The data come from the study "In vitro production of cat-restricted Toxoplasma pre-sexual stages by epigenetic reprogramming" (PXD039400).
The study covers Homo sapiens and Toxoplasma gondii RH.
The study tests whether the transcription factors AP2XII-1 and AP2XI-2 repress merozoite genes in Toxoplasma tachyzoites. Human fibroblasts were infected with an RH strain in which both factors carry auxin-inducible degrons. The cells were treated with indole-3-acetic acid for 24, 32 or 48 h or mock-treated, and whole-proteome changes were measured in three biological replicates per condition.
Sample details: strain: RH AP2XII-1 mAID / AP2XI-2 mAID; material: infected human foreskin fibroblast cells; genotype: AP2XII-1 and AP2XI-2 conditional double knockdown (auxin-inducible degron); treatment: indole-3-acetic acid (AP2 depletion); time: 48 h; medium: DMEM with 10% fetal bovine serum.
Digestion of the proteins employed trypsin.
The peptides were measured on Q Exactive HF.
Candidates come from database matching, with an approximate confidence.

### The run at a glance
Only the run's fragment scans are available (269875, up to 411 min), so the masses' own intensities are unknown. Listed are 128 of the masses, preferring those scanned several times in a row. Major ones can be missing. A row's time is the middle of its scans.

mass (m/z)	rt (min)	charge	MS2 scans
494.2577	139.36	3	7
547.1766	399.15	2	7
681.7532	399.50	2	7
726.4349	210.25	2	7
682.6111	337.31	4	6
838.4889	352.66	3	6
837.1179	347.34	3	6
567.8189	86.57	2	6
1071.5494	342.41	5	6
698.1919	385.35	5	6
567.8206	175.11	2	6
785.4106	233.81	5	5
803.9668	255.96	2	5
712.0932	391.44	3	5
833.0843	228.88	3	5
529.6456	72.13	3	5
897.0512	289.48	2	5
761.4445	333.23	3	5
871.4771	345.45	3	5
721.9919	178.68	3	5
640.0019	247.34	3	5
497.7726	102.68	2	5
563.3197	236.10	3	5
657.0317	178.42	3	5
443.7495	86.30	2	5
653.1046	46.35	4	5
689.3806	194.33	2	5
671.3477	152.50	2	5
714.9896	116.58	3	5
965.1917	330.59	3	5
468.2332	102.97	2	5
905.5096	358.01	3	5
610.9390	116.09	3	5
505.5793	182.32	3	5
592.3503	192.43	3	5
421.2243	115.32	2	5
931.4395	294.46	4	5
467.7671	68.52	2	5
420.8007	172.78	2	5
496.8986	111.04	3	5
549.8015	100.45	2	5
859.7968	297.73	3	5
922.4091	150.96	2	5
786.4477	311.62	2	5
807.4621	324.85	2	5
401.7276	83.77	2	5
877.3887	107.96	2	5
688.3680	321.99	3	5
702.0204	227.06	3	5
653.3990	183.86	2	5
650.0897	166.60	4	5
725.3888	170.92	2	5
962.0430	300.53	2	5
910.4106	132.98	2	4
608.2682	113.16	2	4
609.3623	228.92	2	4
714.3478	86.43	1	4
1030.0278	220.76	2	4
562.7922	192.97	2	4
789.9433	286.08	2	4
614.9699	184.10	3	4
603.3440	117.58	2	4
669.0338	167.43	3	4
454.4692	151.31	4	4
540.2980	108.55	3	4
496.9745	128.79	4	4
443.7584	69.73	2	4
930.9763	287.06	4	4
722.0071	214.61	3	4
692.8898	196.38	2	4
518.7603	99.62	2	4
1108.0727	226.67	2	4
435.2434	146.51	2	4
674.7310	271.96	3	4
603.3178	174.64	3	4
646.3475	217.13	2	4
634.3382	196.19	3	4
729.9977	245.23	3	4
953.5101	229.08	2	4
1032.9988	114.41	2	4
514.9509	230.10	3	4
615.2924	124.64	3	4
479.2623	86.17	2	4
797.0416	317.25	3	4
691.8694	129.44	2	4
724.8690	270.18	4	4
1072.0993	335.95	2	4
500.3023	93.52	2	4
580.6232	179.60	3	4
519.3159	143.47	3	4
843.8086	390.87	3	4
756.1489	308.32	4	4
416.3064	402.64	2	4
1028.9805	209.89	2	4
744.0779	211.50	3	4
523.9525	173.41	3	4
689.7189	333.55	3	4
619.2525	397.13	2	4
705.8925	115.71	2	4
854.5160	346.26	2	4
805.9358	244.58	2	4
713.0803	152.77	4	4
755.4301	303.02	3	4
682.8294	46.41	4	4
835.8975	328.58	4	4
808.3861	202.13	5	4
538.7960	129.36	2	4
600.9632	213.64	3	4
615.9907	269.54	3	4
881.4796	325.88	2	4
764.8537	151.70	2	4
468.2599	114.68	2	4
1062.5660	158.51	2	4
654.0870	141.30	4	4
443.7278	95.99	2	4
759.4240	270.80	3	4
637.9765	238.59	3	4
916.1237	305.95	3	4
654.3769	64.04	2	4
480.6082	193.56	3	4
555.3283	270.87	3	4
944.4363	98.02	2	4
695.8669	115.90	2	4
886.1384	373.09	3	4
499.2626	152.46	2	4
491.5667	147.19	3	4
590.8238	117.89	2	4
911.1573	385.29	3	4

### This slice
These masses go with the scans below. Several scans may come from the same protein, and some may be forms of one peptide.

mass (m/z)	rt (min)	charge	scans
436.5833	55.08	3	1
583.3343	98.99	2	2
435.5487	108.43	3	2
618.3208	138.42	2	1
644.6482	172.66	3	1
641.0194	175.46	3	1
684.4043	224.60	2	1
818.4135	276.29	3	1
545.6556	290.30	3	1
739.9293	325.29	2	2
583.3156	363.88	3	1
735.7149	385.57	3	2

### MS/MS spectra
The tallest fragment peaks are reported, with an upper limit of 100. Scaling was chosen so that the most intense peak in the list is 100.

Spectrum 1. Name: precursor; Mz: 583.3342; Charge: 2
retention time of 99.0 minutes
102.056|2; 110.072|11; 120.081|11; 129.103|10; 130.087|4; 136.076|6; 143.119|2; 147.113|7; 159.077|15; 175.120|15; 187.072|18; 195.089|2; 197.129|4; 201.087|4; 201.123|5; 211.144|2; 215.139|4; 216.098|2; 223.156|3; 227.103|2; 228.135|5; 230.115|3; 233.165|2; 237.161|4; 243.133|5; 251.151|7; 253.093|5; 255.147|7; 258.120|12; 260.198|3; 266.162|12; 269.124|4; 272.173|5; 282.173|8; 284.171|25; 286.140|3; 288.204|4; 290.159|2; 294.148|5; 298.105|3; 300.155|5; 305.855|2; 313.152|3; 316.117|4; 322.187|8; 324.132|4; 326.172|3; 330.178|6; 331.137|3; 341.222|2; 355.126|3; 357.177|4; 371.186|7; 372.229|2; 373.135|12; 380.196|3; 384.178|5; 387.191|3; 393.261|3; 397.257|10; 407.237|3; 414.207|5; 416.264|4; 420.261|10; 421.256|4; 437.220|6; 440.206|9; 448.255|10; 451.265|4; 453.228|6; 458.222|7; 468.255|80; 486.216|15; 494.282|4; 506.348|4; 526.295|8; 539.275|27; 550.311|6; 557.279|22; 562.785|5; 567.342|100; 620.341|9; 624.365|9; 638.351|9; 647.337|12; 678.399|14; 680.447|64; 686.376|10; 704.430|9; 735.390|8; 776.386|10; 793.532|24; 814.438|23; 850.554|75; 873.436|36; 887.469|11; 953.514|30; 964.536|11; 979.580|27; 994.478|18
Candidate: DAEGLLVAIHK
Certainty: 0.99
Protein: Uncharacterized protein (TGVEG_325100, V4YK78, Toxoplasma gondii)
Peak annotations: y8 at 850.554 | y6 at 680.447 | y2 at 284.171 | y7 at 793.532 | b2 at 187.072 | b5 at 486.216 | a2 at 159.077 | b4 at 373.135 | y2-H2O at 266.162 | immonium H at 110.072 | y1-H2O at 129.103 | y3 at 397.257 | internal AIH at 322.187 | y1 at 147.113 | a5 at 458.222 | internal EGL at 300.155 | b3 at 316.117 | y1-NH3 at 130.087 | internal VAIH at 421.256 | y4-NH3 at 451.265 | b4-H2O at 355.126 | b3-H2O at 298.105 | immonium E at 102.056

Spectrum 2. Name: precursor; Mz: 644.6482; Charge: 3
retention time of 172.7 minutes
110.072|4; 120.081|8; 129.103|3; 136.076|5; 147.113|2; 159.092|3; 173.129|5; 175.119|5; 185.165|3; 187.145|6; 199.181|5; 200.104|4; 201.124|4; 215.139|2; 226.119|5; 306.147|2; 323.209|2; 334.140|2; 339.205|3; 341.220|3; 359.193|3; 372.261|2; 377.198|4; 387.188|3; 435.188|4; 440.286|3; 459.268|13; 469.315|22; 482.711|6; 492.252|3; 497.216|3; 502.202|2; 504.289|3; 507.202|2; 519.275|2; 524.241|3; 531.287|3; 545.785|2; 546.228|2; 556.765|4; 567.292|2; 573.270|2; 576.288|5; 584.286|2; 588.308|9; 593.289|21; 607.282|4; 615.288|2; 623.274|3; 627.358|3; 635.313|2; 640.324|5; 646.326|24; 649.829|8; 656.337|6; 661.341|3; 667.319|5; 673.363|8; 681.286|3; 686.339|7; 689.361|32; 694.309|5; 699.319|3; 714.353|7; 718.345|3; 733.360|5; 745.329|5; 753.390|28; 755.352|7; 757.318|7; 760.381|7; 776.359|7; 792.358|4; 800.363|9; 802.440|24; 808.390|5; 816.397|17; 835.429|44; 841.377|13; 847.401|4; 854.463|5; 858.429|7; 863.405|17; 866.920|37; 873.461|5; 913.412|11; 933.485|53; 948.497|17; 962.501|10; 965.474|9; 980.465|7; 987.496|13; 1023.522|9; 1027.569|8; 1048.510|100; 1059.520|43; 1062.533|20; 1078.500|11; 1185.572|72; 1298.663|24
Candidate: AQTGFELHDMLTEGLNR
Certainty: 0.99
Protein: Uncharacterized protein (TGVEG_325100, V4YK78, Toxoplasma gondii)
Peak annotations: y9 at 1048.510 | y10 at 1185.572 | y8 at 933.485 | y15++ at 866.920 | y6 at 689.361 | y7 at 802.440 | y11 at 1298.663 | y10++ at 593.289 | y14++ at 816.397 | y4 at 459.268 | y5 at 588.308 | immonium F at 120.081 | y11++ at 649.829 | y12++ at 714.353 | internal LT-CO at 187.145 | y1 at 175.119 | b2 at 200.104 | internal TGFE at 435.188 | immonium H at 110.072 | internal LHDM at 497.216 | internal TGF at 306.147 | internal LT at 215.139 | internal GFE at 334.140 | y10-H2O++ at 584.286

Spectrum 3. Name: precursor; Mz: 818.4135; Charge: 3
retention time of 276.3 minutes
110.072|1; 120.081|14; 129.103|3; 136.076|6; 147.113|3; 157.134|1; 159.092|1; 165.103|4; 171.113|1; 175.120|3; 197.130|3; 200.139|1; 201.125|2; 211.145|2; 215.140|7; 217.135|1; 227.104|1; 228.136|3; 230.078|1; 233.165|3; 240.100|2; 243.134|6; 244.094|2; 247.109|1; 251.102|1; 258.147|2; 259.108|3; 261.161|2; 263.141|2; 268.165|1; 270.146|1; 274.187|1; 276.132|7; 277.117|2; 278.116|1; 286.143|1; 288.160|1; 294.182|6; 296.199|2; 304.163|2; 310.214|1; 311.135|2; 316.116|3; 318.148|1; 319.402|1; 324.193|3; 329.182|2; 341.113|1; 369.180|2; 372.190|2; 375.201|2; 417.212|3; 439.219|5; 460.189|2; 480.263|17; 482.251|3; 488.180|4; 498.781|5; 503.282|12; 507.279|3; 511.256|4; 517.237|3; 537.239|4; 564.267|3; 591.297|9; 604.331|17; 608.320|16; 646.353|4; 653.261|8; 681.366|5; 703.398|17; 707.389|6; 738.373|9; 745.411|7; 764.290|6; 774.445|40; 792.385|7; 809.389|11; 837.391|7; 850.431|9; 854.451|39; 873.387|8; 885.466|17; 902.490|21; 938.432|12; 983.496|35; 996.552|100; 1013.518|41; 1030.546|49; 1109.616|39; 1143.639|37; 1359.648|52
Candidate: ELVDAEDTTYTALQQAVTNLEK selected as M+1
Certainty: 0.90
Protein: Uncharacterized protein (TGVEG_325100, V4YK78, Toxoplasma gondii)
Peak annotations: y9 at 1030.546 | y9-NH3 at 1013.518 | y7 at 774.445 | y10 at 1143.639 | y8 at 902.490 | y8-NH3 at 885.466 | y6 at 703.398 | y5 at 604.331 | y4 at 503.282 | b8 at 873.387 | a2 at 215.140 | b2 at 243.134 | immonium Y at 136.076 | b4-H2O at 439.219 | y1 at 147.113 | internal DAE at 316.116 | b3-H2O at 324.193 | y1-H2O at 129.103 | y2-H2O at 258.147 | internal TNL at 329.182 | internal VDA at 286.143

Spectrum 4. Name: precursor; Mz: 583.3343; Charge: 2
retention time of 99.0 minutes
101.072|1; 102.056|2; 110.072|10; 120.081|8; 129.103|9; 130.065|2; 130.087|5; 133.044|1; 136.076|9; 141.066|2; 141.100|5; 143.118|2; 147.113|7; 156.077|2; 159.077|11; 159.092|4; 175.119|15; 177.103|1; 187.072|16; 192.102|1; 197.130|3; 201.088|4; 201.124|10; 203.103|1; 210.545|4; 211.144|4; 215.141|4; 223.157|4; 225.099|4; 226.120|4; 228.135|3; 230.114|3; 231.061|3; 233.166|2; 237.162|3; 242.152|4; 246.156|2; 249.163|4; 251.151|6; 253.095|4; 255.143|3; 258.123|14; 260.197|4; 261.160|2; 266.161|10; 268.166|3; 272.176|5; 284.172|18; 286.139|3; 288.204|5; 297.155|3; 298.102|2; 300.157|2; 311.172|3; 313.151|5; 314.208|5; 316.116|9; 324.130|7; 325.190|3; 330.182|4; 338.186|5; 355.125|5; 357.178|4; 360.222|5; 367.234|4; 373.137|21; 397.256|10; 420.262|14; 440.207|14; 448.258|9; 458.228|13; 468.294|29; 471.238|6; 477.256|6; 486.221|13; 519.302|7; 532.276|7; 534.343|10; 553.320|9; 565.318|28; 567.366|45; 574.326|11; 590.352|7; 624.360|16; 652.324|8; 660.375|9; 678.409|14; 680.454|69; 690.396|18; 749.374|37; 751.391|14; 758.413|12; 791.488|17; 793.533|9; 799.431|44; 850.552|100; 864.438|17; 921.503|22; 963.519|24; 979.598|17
The same precursor as scan 1 and at about the same time. The peaks in common include that scan's b4, b5, y1, y2, y3, y6, y7 and y8.
Candidate: DAEGLLVAIHK
Certainty: 0.99
Protein: Uncharacterized protein (TGVEG_325100, V4YK78, Toxoplasma gondii)
Peak annotations: y8 at 850.552 | y6 at 680.454 | y5 at 567.366 | y4 at 468.294 | b4 at 373.137 | y2 at 284.172 | y9 at 979.598 | b2 at 187.072 | a5 at 458.228 | b5 at 486.221 | a2 at 159.077 | p-H2O++ at 574.326 | y3 at 397.256 | y2-H2O at 266.161 | immonium H at 110.072 | y1-H2O at 129.103 | y7 at 793.533 | b3 at 316.116 | y1 at 147.113 | internal IH at 251.151 | y1-NH3 at 130.087 | b4-H2O at 355.125 | internal IH-CO at 223.157 | internal AE at 201.088 | immonium E at 102.056 | internal EGL at 300.157 | b3-H2O at 298.102

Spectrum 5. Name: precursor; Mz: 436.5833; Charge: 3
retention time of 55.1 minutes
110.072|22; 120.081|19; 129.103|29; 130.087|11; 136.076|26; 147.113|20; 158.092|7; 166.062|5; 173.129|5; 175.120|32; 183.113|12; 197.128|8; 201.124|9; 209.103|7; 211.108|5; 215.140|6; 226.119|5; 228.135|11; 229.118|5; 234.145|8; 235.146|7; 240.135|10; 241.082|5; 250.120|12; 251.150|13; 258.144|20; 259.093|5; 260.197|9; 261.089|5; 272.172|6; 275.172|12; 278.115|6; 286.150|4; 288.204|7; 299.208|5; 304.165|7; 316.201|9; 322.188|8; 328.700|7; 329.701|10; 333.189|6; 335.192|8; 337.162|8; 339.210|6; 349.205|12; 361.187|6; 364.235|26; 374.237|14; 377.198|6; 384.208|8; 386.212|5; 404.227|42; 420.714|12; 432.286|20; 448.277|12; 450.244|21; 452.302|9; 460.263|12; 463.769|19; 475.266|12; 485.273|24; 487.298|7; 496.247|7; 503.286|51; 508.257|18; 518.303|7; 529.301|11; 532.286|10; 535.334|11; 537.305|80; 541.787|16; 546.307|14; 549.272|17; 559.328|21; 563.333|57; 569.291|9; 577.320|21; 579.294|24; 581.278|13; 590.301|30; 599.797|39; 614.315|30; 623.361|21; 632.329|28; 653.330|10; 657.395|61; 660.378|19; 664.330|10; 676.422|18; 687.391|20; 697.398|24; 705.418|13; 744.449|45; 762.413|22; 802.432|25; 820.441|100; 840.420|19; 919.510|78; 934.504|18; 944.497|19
Candidate: LLHAQLEEVQK
Certainty: 0.99
Protein: Uncharacterized protein (TGVEG_325100, V4YK78, Toxoplasma gondii)
Peak annotations: b5 at 563.333 | y4 at 503.286 | y5-H2O at 614.315 | y1-H2O at 129.103 | y5 at 632.329 | b3 at 364.235 | y4-H2O at 485.273 | immonium H at 110.072 | y1 at 147.113 | y2-NH3 at 258.144 | y8 at 944.497 | b6 at 676.422 | b8 at 934.504 | y3 at 374.237 | b5-NH3 at 546.307 | y2 at 275.172 | y1-NH3 at 130.087 | a5 at 535.334 | b6-H2O++ at 329.701 | y9-H2O++ at 532.286 | internal HAQ at 337.162 | internal LHA at 322.188

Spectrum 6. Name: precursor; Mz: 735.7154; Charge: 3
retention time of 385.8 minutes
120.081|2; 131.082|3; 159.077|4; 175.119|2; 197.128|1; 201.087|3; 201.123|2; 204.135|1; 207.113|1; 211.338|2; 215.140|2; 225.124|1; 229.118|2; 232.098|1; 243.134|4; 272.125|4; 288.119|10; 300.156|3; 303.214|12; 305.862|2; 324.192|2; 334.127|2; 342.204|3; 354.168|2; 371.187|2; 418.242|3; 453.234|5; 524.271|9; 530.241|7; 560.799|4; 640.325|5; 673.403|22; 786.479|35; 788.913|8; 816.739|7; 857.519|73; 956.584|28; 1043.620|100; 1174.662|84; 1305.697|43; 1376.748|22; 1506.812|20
Candidate: SAELEVAEAMMSVAIAALDKR
Certainty: 0.99
Protein: Uncharacterized protein (TGVEG_325100, V4YK78, Toxoplasma gondii)
Peak annotations: y10 at 1043.620 | y11 at 1174.662 | y8 at 857.519 | y12 at 1305.697 | y7 at 786.479 | y9 at 956.584 | y6 at 673.403 | y13 at 1376.748 | y2 at 303.214 | b3 at 288.119 | y15++ at 788.913 | b5 at 530.241 | b2 at 159.077 | internal AEA at 272.125 | internal EL at 243.134 | a2 at 131.082 | y3 at 418.242 | internal LEV at 342.204 | internal EVA at 300.156 | internal AE at 201.087 | internal LEV-H2O at 324.192 | y1 at 175.119 | internal EL-CO at 215.140 | internal AMM at 334.127 | internal EV-CO at 201.123 | internal EV at 229.118 | internal EL-H2O at 225.124

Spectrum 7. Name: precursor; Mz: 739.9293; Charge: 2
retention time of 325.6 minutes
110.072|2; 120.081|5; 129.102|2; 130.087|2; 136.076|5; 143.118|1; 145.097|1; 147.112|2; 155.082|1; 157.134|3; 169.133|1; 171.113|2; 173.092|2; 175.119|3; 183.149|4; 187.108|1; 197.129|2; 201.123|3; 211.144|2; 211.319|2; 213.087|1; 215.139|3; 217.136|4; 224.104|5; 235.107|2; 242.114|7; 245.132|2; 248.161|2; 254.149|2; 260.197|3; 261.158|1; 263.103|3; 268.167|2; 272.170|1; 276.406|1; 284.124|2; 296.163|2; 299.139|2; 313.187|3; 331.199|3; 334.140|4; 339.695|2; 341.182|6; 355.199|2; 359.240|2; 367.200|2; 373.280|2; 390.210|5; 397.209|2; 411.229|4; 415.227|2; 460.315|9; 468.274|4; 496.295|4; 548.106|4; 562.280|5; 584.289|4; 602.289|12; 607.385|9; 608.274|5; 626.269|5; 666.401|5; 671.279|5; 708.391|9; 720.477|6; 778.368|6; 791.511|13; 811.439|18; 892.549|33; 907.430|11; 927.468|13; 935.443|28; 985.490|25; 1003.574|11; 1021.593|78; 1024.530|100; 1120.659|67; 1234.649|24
Candidate: ATSVVETALFSILK
Certainty: 0.99
Protein: Uncharacterized protein (TGVEG_325100, V4YK78, Toxoplasma gondii)
Peak annotations: y9 at 1021.593 | y10 at 1120.659 | y8 at 892.549 | y7 at 791.511 | y9-H2O at 1003.574 | y4 at 460.315 | y5 at 607.385 | b3-H2O at 242.114 | b4-H2O at 341.182 | y6 at 720.477 | immonium F at 120.081 | y2 at 260.197 | y1-H2O at 129.102 | y1 at 147.112 | y3 at 373.280 | y1-NH3 at 130.087 | b2 at 173.092 | a2 at 145.097 | b2-H2O at 155.082

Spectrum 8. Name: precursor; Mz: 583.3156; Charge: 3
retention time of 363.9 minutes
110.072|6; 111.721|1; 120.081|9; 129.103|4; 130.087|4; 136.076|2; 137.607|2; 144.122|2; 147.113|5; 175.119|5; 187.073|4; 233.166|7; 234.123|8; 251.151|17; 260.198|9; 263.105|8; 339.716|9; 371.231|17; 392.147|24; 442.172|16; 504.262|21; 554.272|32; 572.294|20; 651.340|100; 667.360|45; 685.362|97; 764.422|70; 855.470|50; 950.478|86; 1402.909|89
Candidate: LHFSSLLGELFDELK
Certainty: 0.99
Protein: Uncharacterized protein (TGVEG_325100, V4YK78, Toxoplasma gondii)
Peak annotations: y5 at 651.340 | b6 at 685.362 | y8 at 950.478 | y6 at 764.422 | b8 at 855.470 | b6-H2O at 667.360 | b5-H2O at 554.272 | internal FDE at 392.147 | y4 at 504.262 | y3-H2O at 371.231 | b2 at 251.151 | immonium F at 120.081 | y2 at 260.198 | b4-H2O++ at 234.123 | internal FD at 263.105 | immonium H at 110.072 | y1 at 147.113 | y1-H2O at 129.103 | internal GE at 187.073 | y1-NH3 at 130.087

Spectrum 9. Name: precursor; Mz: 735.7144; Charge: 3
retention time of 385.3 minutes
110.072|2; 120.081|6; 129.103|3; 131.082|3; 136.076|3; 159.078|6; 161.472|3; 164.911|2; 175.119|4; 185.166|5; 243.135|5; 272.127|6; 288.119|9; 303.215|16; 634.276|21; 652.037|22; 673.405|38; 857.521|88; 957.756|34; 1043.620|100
The same precursor as scan 6. Recurring here: that scan's b2, b3, y1, y2, y6, y8 and y10.
Candidate: SAELEVAEAMMSVAIAALDKR
Certainty: 0.90
Protein: Uncharacterized protein (TGVEG_325100, V4YK78, Toxoplasma gondii)
Peak annotations: y10 at 1043.620 | y8 at 857.521 | y6 at 673.405 | y2 at 303.215 | b3 at 288.119 | b2 at 159.078 | internal AEA at 272.127 | internal EL at 243.135 | y1 at 175.119 | a2 at 131.082

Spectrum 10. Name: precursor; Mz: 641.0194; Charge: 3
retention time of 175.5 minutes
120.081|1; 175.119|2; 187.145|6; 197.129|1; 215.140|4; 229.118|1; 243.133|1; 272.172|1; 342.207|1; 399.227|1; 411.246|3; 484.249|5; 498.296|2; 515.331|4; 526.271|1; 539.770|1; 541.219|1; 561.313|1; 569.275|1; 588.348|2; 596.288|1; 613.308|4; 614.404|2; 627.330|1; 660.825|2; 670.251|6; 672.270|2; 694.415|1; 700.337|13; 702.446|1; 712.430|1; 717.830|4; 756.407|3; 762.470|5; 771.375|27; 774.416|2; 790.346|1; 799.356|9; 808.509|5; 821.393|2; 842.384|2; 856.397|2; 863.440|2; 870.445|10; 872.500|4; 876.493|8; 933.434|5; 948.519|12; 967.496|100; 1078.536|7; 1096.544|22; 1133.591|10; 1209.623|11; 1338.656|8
Candidate: TLLGVVELEPVASSDVHR
Certainty: 0.99
Protein: Uncharacterized protein (TGVEG_325100, V4YK78, Toxoplasma gondii)
Peak annotations: y9 at 967.496 | y7 at 771.375 | y10 at 1096.544 | y6 at 700.337 | y11 at 1209.623 | y8 at 870.445 | y12 at 1338.656 | y10-H2O at 1078.536 | a2 at 187.145 | y9++ at 484.249 | b2 at 215.140 | y5 at 613.308 | y3 at 411.246 | y12-H2O++ at 660.825 | y1 at 175.119 | internal VE at 229.118 | b7-H2O at 694.415 | b7 at 712.430 | y4 at 526.271 | y10-H2O++ at 539.770 | internal EL at 243.133 | b2-H2O at 197.129

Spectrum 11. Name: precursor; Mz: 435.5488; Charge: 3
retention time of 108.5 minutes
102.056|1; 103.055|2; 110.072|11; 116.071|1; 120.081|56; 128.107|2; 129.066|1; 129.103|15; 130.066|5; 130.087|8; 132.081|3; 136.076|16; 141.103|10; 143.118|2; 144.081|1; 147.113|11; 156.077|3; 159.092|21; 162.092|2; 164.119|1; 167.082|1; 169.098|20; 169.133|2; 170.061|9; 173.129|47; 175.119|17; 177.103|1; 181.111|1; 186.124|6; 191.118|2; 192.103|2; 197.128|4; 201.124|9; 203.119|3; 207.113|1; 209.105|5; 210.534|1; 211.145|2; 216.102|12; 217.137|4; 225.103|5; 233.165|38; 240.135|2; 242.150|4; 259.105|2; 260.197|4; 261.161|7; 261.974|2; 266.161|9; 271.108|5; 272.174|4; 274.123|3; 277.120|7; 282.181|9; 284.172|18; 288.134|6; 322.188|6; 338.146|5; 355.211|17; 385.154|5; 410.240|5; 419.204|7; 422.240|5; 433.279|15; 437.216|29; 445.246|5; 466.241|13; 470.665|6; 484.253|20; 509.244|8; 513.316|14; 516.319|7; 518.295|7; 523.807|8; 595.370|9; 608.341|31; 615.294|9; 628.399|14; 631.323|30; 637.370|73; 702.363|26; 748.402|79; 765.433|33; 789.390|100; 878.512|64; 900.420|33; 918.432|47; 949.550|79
Candidate: SLWESAFEAHK
Certainty: 0.99
Protein: Uncharacterized protein (TGVEG_325100, V4YK78, Toxoplasma gondii)
Peak annotations: y7 at 789.390 | immonium F at 120.081 | y8 at 918.432 | a2 at 173.129 | y8-H2O at 900.420 | y5 at 631.323 | y6 at 702.363 | immonium W at 159.092 | y4 at 484.253 | y2 at 284.172 | y3 at 355.211 | y1-H2O at 129.103 | y4-H2O at 466.241 | y1 at 147.113 | immonium H at 110.072 | y2-H2O at 266.161 | b2 at 201.124 | y1-NH3 at 130.087 | internal EAH at 338.146 | immonium E at 102.056

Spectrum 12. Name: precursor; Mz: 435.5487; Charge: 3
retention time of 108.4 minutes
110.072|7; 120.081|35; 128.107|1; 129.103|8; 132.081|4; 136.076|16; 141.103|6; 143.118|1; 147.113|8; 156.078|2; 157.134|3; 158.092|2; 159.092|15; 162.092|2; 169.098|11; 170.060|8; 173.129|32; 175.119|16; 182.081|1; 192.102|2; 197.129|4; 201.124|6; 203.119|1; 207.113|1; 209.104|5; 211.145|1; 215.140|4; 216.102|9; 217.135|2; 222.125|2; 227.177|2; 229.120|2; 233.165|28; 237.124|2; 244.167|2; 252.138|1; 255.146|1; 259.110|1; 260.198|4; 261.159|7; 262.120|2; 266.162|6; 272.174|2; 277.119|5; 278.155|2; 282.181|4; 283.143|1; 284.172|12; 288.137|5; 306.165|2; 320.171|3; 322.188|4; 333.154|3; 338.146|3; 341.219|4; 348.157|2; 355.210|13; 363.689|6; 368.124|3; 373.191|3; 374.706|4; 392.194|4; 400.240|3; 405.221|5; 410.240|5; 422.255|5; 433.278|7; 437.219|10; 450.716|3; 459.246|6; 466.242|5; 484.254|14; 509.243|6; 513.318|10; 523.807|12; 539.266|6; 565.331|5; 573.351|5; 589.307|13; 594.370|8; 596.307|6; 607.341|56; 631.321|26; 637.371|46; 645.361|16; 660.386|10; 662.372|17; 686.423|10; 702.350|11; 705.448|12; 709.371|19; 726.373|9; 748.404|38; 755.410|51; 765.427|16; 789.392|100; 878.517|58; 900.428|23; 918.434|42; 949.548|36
Same precursor as scan 11 and at about the same time. Shared peaks include that scan's b2, y1, y2, y3, y4, y5, y7 and y8.
Candidate: SLWESAFEAHK
Certainty: 0.99
Protein: Uncharacterized protein (TGVEG_325100, V4YK78, Toxoplasma gondii)
Peak annotations: y7 at 789.392 | y8 at 918.434 | immonium F at 120.081 | a2 at 173.129 | y5 at 631.321 | y8-H2O at 900.428 | immonium W at 159.092 | y4 at 484.254 | y3 at 355.210 | y2 at 284.172 | y1-H2O at 129.103 | y1 at 147.113 | immonium H at 110.072 | b2 at 201.124 | y2-H2O at 266.162 | y4-H2O at 466.242 | y8-H2O++ at 450.716 | internal EAH at 338.146 | internal AFE at 348.157

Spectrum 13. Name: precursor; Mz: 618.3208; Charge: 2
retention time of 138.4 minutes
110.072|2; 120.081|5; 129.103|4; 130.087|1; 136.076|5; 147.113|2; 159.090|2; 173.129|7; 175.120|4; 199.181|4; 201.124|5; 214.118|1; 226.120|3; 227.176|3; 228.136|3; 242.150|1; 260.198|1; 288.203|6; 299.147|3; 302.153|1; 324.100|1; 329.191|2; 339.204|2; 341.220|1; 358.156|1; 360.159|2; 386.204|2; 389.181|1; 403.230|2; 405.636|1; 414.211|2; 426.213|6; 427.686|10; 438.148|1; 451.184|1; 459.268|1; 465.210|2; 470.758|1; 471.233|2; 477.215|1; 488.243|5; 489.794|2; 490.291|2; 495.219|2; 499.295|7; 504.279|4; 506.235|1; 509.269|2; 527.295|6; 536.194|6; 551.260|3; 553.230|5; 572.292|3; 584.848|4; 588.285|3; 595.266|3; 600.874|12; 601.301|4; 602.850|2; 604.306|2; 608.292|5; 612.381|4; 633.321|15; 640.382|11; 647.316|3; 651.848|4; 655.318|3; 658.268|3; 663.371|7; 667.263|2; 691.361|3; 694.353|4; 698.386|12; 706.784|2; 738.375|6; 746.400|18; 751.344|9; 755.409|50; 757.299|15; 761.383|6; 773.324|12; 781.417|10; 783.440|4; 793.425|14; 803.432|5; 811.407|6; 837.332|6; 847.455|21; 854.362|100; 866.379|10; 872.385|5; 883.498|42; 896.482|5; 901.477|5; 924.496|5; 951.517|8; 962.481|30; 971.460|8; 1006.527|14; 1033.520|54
Candidate: SLADTLETDLR selected as M+2
Certainty: 0.99
Protein: Uncharacterized protein (TGVEG_325100, V4YK78, Toxoplasma gondii)
Peak annotations: y9 at 1033.520 | y8 at 962.481 | y7 at 847.455 | y6 at 746.400 | y5 at 633.321 | a2 at 173.129 | y2 at 288.203 | b2 at 201.124 | y1 at 175.120 | y4 at 504.279 | y3-NH3 at 386.204 | y3 at 403.230

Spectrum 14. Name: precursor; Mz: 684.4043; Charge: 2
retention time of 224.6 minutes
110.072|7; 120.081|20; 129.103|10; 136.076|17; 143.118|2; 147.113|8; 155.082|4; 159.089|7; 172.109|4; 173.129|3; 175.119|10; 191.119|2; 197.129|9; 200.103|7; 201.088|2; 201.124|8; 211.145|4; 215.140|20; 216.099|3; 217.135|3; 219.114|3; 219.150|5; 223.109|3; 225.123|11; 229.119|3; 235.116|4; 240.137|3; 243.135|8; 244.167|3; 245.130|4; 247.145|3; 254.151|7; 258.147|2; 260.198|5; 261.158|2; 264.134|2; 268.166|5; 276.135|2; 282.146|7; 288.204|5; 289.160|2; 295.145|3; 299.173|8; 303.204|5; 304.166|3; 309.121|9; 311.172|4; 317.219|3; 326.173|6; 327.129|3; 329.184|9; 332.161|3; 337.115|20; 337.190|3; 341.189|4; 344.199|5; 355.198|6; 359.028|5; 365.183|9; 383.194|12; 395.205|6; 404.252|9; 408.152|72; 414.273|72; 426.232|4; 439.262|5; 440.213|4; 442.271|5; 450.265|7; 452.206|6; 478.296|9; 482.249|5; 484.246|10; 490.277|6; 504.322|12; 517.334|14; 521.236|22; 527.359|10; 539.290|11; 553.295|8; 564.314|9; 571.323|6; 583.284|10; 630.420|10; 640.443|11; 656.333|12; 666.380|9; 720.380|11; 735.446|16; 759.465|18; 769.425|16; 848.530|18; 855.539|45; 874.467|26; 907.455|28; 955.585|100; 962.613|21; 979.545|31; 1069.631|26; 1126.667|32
Candidate: QAVNPVELIGSLK
Certainty: 0.90
Protein: Uncharacterized protein (TGVEG_325100, V4YK78, Toxoplasma gondii)
Peak annotations: y9 at 955.585 | y10 at 1069.631 | y7 at 759.465 | y5 at 517.334 | y1-H2O at 129.103 | y6 at 630.420 | y4 at 404.252 | y9++ at 478.296 | y1 at 147.113 | b3 at 299.173 | b3-NH3 at 282.146 | b2 at 200.103 | internal PVE at 326.173 | b4-H2O at 395.205 | y2 at 260.198 | internal VNP at 311.172 | internal NPVE at 440.213 | a2 at 172.109 | internal IGS-H2O at 240.137 | internal IGS at 258.147
Probable second peptide in the scan: ELGTLSQLLPGIK/2 at m/z 684.91, with b2 at 243.135 | y3 at 317.219 | y4 at 414.273 | y5 at 527.359 | y6 at 640.443

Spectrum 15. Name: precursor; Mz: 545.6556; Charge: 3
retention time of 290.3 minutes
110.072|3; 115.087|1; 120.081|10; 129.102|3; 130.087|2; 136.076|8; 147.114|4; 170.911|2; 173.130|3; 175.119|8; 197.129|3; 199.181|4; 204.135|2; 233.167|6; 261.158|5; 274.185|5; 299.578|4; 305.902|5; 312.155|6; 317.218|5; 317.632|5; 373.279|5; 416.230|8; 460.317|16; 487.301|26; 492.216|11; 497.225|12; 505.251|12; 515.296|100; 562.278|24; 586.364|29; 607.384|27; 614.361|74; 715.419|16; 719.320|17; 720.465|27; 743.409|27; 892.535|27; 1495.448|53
Compared with scan 7, this peptide measures about 156.10 Da heavier. Recurring here: scan 7's y1, y3, y4, y5, y6 and y8.
Candidate: RATSVVETALFSILK
Certainty: 0.99
Protein: Uncharacterized protein (TGVEG_325100, V4YK78, Toxoplasma gondii)
Peak annotations: b5 at 515.296 | b6 at 614.361 | b7 at 743.409 | y6 at 720.465 | y5 at 607.384 | y8 at 892.535 | a5 at 487.301 | y4 at 460.317 | immonium F at 120.081 | b4 at 416.230 | y3 at 373.279 | y1 at 147.114 | y1-H2O at 129.102 | y1-NH3 at 130.087

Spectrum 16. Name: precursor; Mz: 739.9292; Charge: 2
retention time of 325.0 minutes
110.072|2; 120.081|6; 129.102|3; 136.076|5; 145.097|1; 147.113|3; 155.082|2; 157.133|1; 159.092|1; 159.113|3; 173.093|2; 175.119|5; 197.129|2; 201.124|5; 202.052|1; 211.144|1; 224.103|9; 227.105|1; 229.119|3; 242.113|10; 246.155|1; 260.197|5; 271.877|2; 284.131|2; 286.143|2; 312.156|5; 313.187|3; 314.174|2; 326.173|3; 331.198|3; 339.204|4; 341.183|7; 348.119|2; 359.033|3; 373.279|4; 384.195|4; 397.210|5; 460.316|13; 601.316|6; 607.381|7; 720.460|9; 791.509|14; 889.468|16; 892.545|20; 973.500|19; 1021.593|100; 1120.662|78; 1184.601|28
The same precursor as scan 7. The peaks in common include scan 7's y3, y4, y5, y6, y7, y8, y9 and y10.
Candidate: ATSVVETALFSILK
Certainty: 0.99
Protein: Uncharacterized protein (TGVEG_325100, V4YK78, Toxoplasma gondii)
Peak annotations: y9 at 1021.593 | y10 at 1120.662 | y8 at 892.545 | y7 at 791.509 | y4 at 460.316 | b3-H2O at 242.113 | y6 at 720.460 | y5 at 607.381 | b4-H2O at 341.183 | immonium F at 120.081 | internal SI at 201.124 | y2 at 260.197 | y3 at 373.279 | y1-H2O at 129.102 | y1 at 147.113 | internal VE at 229.119 | b2 at 173.093 | b2-H2O at 155.082 | a2 at 145.097

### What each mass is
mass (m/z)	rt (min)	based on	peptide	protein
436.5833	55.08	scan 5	LLHAQLEEVQK	Uncharacterized protein (V4YK78)
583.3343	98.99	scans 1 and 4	DAEGLLVAIHK	Uncharacterized protein (V4YK78)
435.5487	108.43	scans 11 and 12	SLWESAFEAHK	Uncharacterized protein (V4YK78)
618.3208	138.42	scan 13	SLADTLETDLR selected as M+2	Uncharacterized protein (V4YK78)
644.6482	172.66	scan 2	AQTGFELHDMLTEGLNR	Uncharacterized protein (V4YK78)
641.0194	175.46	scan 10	TLLGVVELEPVASSDVHR	Uncharacterized protein (V4YK78)
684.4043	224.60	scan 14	QAVNPVELIGSLK	Uncharacterized protein (V4YK78)
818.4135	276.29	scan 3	ELVDAEDTTYTALQQAVTNLEK selected as M+1	Uncharacterized protein (V4YK78)
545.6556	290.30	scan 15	RATSVVETALFSILK	Uncharacterized protein (V4YK78)
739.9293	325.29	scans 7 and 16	ATSVVETALFSILK	Uncharacterized protein (V4YK78)
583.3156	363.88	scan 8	LHFSSLLGELFDELK	Uncharacterized protein (V4YK78)
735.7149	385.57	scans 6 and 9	SAELEVAEAMMSVAIAALDKR	Uncharacterized protein (V4YK78)

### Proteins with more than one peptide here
- Scans 1, 2, 3, 4, 5, 6, 7, 8, 9, 10, 11, 12, 13, 14, 15 and 16: 12 peptides of Uncharacterized protein (TGVEG_325100, V4YK78, Toxoplasma gondii). These scans cover residues 45-57, 157-171, 217-231, 325-342, 354-370, 585-605, 741-751, 869-879, 933-943, 1247-1257 and 1383-1404 of its 4948 residues.